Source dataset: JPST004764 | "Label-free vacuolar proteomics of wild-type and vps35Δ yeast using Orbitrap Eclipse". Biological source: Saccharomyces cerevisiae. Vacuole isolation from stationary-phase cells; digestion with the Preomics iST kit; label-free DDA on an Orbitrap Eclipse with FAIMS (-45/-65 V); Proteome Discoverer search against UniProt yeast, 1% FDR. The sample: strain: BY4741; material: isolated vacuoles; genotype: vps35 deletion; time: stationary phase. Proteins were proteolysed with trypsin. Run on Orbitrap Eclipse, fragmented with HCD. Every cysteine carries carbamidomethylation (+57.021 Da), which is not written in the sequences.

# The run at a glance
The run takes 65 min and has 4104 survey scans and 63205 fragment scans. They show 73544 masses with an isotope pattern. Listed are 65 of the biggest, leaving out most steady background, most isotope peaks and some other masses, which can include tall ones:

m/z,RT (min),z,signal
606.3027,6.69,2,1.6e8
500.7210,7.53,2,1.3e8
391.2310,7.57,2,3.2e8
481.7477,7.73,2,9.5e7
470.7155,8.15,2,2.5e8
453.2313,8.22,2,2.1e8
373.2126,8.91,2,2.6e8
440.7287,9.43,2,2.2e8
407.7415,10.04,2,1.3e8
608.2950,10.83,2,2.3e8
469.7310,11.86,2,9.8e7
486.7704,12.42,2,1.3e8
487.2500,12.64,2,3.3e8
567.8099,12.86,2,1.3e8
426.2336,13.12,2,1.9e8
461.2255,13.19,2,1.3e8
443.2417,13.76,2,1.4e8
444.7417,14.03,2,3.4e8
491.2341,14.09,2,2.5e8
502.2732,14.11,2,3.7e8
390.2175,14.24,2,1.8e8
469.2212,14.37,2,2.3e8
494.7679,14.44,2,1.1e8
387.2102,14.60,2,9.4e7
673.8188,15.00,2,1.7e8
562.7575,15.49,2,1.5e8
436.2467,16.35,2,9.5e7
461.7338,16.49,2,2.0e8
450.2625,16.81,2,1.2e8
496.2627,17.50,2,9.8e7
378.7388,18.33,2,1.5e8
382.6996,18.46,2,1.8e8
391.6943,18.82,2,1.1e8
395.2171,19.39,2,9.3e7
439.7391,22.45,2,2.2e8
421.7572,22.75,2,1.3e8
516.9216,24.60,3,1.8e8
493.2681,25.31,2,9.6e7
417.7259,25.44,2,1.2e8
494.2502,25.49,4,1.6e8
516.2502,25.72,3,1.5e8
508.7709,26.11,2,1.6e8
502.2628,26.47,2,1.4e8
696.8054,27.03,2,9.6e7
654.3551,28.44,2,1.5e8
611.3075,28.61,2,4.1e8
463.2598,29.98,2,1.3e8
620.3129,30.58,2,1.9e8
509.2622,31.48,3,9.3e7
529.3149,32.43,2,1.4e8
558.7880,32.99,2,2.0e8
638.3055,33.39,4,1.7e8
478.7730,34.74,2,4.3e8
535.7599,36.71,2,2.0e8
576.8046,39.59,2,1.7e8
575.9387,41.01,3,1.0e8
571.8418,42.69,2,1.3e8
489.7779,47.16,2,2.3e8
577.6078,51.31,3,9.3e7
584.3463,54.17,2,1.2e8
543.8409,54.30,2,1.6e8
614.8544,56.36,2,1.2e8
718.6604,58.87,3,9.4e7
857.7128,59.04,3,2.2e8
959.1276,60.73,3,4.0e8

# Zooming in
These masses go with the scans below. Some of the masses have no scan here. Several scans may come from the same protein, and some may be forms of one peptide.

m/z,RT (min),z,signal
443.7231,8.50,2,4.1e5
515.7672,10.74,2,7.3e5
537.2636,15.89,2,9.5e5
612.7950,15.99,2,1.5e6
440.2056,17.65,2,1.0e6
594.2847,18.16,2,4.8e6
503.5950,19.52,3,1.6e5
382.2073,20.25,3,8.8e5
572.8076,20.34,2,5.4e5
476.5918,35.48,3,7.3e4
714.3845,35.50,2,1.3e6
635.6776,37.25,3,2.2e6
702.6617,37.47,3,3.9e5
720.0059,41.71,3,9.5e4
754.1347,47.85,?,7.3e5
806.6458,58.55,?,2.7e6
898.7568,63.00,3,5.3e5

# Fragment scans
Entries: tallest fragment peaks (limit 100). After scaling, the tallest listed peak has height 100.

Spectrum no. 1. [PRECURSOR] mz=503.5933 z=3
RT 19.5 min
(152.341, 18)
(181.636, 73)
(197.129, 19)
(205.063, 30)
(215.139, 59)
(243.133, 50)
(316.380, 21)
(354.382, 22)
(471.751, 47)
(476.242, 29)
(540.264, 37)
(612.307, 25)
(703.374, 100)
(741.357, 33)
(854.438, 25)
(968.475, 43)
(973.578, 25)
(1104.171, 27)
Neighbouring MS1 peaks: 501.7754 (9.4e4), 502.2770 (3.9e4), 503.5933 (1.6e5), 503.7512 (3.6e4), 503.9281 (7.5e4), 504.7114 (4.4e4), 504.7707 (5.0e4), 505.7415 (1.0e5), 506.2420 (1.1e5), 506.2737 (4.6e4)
Fragment matches:
612.307  y5
854.438  y7 +LE
968.475  y8 +N
243.133  b2 +LE
215.139  a2
Putative peptide: LEVAQNLEEAHQK, very likely, 90%

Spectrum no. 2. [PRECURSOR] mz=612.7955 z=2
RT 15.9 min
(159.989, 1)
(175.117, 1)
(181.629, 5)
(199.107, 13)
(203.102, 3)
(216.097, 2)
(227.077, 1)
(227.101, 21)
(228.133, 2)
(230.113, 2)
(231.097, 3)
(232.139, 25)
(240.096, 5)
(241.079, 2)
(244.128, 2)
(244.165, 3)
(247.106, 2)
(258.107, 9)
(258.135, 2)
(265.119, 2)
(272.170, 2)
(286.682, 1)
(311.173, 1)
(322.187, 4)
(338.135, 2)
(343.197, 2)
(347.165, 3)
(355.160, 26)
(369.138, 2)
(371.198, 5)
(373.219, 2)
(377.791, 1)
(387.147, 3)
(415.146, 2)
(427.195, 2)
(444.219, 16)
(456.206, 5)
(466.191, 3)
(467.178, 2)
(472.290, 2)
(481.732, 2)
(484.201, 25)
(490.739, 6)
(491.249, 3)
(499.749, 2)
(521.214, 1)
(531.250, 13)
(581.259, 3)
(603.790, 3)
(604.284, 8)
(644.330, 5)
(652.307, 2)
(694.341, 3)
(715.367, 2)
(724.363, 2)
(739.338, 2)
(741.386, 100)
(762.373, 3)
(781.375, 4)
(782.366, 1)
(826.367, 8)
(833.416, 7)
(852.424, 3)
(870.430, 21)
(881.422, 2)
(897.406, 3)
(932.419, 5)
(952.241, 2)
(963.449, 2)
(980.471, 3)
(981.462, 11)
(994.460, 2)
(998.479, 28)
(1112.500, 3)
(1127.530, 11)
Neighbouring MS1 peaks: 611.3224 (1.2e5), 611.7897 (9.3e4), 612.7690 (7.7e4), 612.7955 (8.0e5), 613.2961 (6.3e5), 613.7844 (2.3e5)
Fragment matches:
175.117  y1 +R
232.139  y2 +G
347.165  y3 +N(deam)
444.219  y4 +P
531.250  y5 +S
644.330  y6 +L
741.386  y7 +P
371.198  y7++
870.430  y8 +E
998.479  y9 +Q
499.749  y9++
1127.530  y10 +E
227.101  b2 +PE
355.160  b3 +Q
484.201  b4 +E
581.259  b5 +P
694.341  b6 +L
781.375  b7 +S
427.195  y4-NH3
724.363  y7-NH3
852.424  y8-H2O
980.471  y9-H2O
981.462  y9-NH3
490.739  y9-H2O++
338.135  b3-NH3
466.191  b4-H2O
467.178  b4-NH3
199.107  a2
456.206  a4
603.790  p-H2O++
604.284  p-NH3++
230.113  EQ-CO internal
240.096  EQ-H2O internal
258.107  EQ internal
369.138  EQE-H2O internal
387.147  EQE internal
Putative peptide: PEQEPLSPN(deam)GR, near certain, 98%

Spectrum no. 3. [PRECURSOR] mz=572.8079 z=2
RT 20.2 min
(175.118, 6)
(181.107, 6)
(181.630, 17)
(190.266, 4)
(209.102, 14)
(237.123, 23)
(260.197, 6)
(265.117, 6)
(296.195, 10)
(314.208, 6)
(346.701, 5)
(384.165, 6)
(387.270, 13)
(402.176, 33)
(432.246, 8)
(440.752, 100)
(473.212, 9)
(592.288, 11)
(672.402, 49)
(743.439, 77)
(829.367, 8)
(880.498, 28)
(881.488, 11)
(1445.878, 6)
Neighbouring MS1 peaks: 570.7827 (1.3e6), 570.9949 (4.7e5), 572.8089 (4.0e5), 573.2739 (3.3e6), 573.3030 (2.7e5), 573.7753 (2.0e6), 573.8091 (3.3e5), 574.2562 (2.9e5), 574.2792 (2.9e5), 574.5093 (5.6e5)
Fragment matches:
175.118  y1 +R
387.270  y3 +VI
672.402  y6 +VAD
743.439  y7 +A
880.498  y8 +H
440.752  y8++
265.117  b2 +TY
402.176  b3 +H
473.212  b4 +A
384.165  b3-H2O
237.123  a2
181.107  HA-CO internal
209.102  HA internal
Putative peptide: TYHAVADVIR, near certain, 99%

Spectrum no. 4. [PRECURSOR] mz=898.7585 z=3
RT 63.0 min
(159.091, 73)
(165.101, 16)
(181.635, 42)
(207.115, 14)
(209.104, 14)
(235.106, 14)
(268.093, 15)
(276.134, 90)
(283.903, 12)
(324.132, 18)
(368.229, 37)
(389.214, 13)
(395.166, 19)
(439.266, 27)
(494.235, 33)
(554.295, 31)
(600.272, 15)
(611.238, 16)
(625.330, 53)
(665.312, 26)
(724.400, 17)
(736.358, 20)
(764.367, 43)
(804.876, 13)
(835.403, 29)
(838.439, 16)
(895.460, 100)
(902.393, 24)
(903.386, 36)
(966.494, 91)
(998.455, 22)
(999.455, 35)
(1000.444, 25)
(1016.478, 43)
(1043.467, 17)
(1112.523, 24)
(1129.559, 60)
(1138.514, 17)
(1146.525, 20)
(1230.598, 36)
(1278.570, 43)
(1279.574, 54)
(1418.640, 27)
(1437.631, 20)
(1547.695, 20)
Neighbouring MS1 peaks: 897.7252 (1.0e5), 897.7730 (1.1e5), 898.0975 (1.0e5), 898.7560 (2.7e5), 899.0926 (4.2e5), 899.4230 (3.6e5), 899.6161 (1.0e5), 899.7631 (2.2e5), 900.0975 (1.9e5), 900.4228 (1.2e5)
Fragment matches:
368.229  y3 +HVL
439.266  y4 +A
554.295  y5 +D
625.330  y6 +A
724.400  y7 +V
838.439  y8 +N
895.460  y9 +G
966.494  y10 +A
1129.559  y11 +Y
1230.598  y12 +T
276.134  b2 +FQ
389.214  b3 +I
903.386  b8
1016.478  b9 +L
1278.570  b11 +FD
1112.523  y11-NH3
998.455  b9-H2O
999.455  b9-NH3
1146.525  b10-NH3
1547.695  b13-H2O
209.104  AH internal
235.106  YA internal
324.132  DAH internal
395.166  ADAH internal
159.091  imm W
1279.574  b11 13C
Putative peptide: FQIGDNNNLFDWTYAGNVADAHVL, near certain, 99%

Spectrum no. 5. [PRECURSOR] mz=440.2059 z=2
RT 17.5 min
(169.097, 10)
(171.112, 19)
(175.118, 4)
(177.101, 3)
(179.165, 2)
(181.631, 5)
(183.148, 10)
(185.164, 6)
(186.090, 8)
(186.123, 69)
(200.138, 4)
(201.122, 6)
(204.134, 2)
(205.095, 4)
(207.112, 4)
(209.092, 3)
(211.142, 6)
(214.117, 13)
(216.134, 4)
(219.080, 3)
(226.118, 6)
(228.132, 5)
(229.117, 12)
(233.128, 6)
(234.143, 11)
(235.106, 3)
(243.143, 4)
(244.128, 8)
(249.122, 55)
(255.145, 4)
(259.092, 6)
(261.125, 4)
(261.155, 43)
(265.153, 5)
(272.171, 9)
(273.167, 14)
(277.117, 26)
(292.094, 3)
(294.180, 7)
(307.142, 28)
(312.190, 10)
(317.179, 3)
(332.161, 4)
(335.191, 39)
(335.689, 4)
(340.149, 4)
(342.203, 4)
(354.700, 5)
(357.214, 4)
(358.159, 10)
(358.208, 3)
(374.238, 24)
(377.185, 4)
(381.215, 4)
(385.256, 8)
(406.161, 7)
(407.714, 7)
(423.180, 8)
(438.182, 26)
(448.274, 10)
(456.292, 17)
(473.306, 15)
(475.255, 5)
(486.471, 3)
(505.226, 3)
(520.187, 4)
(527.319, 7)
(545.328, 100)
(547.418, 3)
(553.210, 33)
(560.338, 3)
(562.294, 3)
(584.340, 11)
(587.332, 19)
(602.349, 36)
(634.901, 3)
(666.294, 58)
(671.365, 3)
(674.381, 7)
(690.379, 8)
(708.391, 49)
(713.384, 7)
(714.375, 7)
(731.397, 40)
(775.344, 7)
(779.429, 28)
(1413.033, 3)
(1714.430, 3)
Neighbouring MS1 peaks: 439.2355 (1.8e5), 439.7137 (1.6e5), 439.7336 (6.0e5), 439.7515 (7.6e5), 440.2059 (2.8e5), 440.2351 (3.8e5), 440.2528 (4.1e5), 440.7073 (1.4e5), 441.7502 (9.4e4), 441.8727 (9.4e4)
Fragment matches:
307.142  y2 +CK
438.182  y3 +M
553.210  y4 +D
666.294  y5 +I
214.117  b2 +NV
186.123  a2
520.187  IDMC internal
Putative peptide: NVIDMCK, very likely, 85%
Probably mixed in: FEEVINK, 2+, precursor 439.73. Ions: y2 261.155, b2 277.117, y3 374.238, b3 406.161, y4 473.306, b4 505.226, y5 602.349

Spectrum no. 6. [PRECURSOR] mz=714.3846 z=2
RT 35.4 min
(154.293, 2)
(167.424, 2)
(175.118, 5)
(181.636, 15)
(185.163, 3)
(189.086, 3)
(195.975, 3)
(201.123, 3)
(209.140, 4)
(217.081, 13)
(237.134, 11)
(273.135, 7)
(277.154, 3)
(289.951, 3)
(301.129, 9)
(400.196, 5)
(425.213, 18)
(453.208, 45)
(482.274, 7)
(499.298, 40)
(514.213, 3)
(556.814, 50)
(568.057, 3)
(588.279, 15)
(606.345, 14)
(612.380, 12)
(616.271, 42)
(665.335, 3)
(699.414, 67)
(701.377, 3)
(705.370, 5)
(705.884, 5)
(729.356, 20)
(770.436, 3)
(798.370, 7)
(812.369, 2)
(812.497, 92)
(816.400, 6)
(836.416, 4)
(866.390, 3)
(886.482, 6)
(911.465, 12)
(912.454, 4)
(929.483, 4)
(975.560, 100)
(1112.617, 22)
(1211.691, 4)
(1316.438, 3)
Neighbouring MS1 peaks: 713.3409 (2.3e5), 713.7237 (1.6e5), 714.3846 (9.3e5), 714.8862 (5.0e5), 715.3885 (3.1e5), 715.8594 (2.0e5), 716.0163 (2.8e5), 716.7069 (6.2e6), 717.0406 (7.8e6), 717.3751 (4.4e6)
Fragment matches:
175.118  y1 +R
499.298  y4 +PLN
612.380  y5 +I
699.414  y6 +S
812.497  y7 +I
975.560  y8 +Y
1112.617  y9 +H
556.814  y9++
1211.691  y10 +V
606.345  y10++
217.081  b2 +SE
453.208  b4 +VH
616.271  b5 +Y
729.356  b6 +I
482.274  y4-NH3
798.370  b7-H2O
911.465  b8-H2O
189.086  a2
425.213  a4
588.279  a5
201.123  IS internal
209.140  VH-CO internal
237.134  VH internal
273.135  HY-CO internal
277.154  YI internal
301.129  HY internal
400.196  VHY internal
Putative peptide: SEVHYISIPLNR, near certain, 99%

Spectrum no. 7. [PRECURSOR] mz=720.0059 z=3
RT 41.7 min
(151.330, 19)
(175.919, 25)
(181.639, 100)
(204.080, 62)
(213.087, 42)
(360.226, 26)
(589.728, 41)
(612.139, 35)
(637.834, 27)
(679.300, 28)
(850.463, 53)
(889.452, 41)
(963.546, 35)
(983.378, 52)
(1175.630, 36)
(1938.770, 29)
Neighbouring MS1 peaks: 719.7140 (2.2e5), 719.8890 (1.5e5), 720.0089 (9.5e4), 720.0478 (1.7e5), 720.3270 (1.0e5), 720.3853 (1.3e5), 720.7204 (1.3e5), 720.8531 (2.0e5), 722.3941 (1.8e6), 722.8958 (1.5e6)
Fragment matches:
360.226  y3 +NVK
850.463  y7
963.546  y8 +I
1175.630  y10 +PD
983.378  b9
204.080  a2
213.087  PD internal
Putative peptide: CASPMHGQNPDIYDIVNVK, toss-up, 60%

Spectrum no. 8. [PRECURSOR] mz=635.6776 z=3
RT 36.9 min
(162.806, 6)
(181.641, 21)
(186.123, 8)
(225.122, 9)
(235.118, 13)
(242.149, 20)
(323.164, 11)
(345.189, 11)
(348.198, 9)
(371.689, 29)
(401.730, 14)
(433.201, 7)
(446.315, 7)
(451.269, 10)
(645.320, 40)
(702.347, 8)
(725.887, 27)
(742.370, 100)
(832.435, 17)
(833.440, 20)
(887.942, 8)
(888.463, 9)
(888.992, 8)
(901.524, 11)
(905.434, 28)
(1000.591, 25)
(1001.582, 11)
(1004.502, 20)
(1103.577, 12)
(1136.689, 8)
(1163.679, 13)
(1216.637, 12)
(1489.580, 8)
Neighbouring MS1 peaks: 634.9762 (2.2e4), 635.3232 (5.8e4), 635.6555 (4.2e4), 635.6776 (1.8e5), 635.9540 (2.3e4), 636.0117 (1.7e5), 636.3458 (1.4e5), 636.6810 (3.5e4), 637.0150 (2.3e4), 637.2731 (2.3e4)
Fragment matches:
645.320  y6
323.164  y6++
742.370  y7 +P
371.689  y7++
905.434  y8 +Y
1004.502  y9 +V
1103.577  y10 +V
725.887  y13++ +PHL
832.435  y15++ +NV
242.149  b2 +LQ
345.189  b6++
401.730  b7++ +L
901.524  b8 +V
451.269  b8++
1000.591  b9 +V
225.122  b2-NH3
235.118  PH internal
Putative peptide: LQNVPHLVVYPPAESNK, near certain, 99%

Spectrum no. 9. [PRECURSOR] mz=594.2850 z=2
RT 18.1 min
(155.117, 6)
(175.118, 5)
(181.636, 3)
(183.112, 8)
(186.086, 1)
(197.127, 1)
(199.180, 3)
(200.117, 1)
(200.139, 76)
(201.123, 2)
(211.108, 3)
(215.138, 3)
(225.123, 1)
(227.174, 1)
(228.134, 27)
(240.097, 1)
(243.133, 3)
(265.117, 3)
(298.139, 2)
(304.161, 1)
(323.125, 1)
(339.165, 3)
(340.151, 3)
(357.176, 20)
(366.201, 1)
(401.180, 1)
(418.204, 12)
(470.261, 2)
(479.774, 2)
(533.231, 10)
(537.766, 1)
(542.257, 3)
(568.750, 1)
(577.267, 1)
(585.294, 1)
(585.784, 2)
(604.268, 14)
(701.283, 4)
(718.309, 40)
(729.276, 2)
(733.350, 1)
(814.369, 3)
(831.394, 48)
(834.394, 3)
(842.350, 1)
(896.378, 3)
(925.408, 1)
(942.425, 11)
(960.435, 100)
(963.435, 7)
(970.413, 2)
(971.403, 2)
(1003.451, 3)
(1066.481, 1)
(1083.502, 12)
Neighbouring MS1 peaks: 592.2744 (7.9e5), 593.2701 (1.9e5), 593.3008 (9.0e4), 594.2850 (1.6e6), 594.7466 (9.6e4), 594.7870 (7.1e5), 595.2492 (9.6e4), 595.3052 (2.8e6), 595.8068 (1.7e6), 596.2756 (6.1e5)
Fragment matches:
175.118  y1 +R
304.161  y2 +E
418.204  y3 +N
533.231  y4 +D
604.268  y5 +A
718.309  y6 +N
831.394  y7 +L
960.435  y8 +E
228.134  b2 +NI
357.176  b3 +E
470.261  b4 +L
401.180  y3-NH3
701.283  y6-NH3
814.369  y7-NH3
942.425  y8-H2O
211.108  b2-NH3
339.165  b3-H2O
340.151  b3-NH3
200.139  a2
186.086  NA internal
215.138  IE-CO internal
225.123  IE-H2O internal
243.133  IE internal
Putative peptide: NIELNADNER, near certain, 99%

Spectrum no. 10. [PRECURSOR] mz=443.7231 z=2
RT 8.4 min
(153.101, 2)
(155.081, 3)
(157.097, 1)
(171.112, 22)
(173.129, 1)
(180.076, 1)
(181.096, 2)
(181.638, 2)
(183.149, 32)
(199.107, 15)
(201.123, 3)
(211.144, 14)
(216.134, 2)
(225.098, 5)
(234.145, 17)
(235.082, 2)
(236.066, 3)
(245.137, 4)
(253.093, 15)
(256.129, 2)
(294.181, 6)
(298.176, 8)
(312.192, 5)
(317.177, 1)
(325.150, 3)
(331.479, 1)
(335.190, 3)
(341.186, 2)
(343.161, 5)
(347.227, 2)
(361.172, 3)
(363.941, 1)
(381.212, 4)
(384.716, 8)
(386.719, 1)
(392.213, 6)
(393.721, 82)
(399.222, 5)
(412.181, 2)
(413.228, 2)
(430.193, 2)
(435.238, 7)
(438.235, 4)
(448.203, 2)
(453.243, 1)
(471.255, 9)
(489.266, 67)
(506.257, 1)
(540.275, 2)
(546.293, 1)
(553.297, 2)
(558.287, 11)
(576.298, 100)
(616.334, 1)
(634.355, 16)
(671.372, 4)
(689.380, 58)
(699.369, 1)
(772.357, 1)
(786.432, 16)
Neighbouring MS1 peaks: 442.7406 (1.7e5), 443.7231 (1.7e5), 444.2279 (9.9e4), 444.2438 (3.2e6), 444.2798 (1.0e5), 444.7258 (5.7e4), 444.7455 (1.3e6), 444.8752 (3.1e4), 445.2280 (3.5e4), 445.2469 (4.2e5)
Fragment matches:
294.181  y2 +FK
381.212  y3 +S
438.235  y4 +G
634.355  y6 +PV
253.093  b2 +DH
235.082  b2-H2O
225.098  a2
Putative peptide: DHPVGSFK, likely, 65%

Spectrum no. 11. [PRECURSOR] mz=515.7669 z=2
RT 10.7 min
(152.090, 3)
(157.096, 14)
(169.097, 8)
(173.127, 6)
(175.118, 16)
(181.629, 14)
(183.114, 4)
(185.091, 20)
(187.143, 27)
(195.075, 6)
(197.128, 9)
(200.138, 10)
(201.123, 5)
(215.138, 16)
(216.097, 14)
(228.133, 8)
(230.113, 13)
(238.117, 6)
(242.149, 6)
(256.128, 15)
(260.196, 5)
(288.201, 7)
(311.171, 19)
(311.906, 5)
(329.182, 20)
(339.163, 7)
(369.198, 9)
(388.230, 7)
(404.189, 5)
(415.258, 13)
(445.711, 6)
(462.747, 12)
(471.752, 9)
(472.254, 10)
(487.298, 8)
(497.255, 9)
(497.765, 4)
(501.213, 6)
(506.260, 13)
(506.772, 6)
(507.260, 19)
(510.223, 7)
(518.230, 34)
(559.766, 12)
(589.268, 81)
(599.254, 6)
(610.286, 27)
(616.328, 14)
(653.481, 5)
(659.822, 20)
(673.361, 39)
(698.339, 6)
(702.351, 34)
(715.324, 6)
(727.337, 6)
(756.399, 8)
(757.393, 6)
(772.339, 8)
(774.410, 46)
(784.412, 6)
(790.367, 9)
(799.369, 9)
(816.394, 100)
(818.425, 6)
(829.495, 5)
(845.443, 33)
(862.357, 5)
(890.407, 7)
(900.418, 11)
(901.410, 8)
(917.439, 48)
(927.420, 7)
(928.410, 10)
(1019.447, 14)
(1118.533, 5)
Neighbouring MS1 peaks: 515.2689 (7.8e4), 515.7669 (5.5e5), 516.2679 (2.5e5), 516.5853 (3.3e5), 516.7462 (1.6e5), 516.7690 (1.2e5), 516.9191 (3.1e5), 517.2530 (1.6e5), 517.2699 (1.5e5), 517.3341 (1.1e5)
Fragment matches:
175.118  y1 +R
404.189  y3 +ND
518.230  y4 +N
589.268  y5 +A
702.351  y6 +L
816.394  y7 +N
917.439  y8 +T
215.138  b2 +IT
329.182  b3 +N
799.369  y7-NH3
900.418  y8-NH3
197.128  b2-H2O
311.171  b3-H2O
187.143  a2
200.138  NL-CO internal
216.097  TN internal
228.133  NL internal
Putative peptide: ITNLANNDR, near certain, 99%

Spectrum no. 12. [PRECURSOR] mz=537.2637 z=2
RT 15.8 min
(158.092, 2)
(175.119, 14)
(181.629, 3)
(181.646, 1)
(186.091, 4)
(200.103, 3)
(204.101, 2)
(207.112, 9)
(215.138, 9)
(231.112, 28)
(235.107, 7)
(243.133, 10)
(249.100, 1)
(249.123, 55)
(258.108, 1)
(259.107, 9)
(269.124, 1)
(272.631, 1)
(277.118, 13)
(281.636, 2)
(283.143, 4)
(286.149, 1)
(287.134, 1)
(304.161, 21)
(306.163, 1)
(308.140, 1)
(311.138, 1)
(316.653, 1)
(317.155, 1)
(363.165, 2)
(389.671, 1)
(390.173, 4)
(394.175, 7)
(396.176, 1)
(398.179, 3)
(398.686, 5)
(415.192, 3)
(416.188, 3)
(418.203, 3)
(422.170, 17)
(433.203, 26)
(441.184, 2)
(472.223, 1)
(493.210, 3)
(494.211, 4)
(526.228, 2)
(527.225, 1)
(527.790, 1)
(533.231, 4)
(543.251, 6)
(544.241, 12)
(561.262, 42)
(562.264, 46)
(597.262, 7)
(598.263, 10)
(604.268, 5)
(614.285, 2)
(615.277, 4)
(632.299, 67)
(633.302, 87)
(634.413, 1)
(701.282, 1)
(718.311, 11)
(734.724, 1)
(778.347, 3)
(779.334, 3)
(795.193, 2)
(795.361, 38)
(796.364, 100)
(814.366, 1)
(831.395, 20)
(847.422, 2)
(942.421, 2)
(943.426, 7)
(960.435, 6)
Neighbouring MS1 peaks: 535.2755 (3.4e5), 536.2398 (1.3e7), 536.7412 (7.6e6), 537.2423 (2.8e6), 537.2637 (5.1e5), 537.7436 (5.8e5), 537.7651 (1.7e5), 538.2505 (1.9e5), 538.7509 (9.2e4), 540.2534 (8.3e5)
Relative to scan 9, the neutral mass is about 114.04 Da lighter. Shared peaks include that scan's y1, y2, y3, y4, y5, y6, y7 and y8. Shifted by that mass: scan 9's b3 to 243.133 (b2 here).
Fragment matches:
175.119  y1 +R
304.161  y2 +E
418.203  y3 +N
533.231  y4 +D
604.268  y5 +A
718.311  y6 +N
831.395  y7 +L
960.435  y8 +E
243.133  b2 +IE
158.092  y1-NH3
286.149  y2-H2O
287.134  y2-NH3
701.282  y6-NH3
814.366  y7-NH3
942.421  y8-H2O
215.138  a2
Putative peptide: IELNADNER, very likely, 90%

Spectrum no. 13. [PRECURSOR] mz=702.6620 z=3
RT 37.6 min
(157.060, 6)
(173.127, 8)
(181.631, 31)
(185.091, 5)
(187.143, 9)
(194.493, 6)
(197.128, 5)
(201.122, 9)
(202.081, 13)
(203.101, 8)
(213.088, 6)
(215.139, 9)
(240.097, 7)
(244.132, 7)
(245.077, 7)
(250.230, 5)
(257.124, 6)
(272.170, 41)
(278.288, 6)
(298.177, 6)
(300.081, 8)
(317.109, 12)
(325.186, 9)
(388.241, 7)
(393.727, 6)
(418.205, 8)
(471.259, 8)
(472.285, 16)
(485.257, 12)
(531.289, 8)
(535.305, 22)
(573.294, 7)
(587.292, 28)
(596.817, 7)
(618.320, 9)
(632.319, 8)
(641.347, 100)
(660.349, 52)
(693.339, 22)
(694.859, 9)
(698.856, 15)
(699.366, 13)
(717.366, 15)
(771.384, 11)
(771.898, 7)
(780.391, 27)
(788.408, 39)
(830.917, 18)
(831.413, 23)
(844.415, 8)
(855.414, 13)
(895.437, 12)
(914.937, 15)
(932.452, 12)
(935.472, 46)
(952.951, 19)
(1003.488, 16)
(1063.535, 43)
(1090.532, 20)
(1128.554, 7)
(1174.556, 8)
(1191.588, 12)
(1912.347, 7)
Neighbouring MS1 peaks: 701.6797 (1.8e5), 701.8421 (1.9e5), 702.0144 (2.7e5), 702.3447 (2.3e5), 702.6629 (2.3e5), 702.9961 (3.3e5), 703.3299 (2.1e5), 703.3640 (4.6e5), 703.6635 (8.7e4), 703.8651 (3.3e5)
Fragment matches:
388.241  y3 +GRR
535.305  y10++
641.347  y12++ +PD
698.856  y13++ +D
780.391  y14++ +Y
830.917  y15++ +T
895.437  y16++ +E
952.951  y17++ +D
202.081  b2 +SN
317.109  b3 +D
485.257  y4-H2O
771.384  y14-H2O++
300.081  b3-NH3
831.413  y15++ 13C
Putative peptide: SNDETYDPDTLAPALDGRR, very likely, 90%

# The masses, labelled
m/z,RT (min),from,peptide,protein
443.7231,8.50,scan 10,DHPVGSFK (uncertain),"AVT1, if the peptide is right"
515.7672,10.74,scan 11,ITNLANNDR,AVT1
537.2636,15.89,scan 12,IELNADNER,AVT1
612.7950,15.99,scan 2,PEQEPLSPN(deam)GR,AVT1
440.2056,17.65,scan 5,NVIDMCK,ERG26
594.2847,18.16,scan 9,NIELNADNER,AVT1
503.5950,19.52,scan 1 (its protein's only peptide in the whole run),LEVAQNLEEAHQK,MYO1 (rests on one peptide)
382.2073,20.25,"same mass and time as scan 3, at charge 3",TYHAVADVIR,OST6
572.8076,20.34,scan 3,TYHAVADVIR,OST6
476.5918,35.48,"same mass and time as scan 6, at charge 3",SEVHYISIPLNR,AVT1
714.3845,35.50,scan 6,SEVHYISIPLNR,AVT1
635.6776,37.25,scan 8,LQNVPHLVVYPPAESNK,OST6
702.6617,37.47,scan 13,SNDETYDPDTLAPALDGRR,AVT1
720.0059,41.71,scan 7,CASPMHGQNPDIYDIVNVK (uncertain),"ERG26, if the peptide is right"
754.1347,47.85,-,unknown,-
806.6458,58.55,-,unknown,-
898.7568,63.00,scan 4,FQIGDNNNLFDWTYAGNVADAHVL,ERG26

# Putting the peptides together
- Scans 2, 6, 9, 11, 12 and 13: 6 peptides of Vacuolar amino acid transporter 1 (AVT1, P47082). These scans cover residues 2-12, 15-26, 80-89, 95-113 and 126-134 of its 602 residues. Scan 10 may belong here too.
- Scans 3 and 8: 2 peptides of Dolichyl-diphosphooligosaccharide--protein glycosyltransferase subunit OST6 (OST6, Q03723). These scans cover residues 87-96 and 123-139 of its 332 residues.
- Scans 4 and 5: 2 peptides of Sterol-4-alpha-carboxylate 3-dehydrogenase ERG26, decarboxylating (ERG26, P53199). These scans cover residues 106-112 and 205-228 of its 349 residues. Scan 7 may belong here too.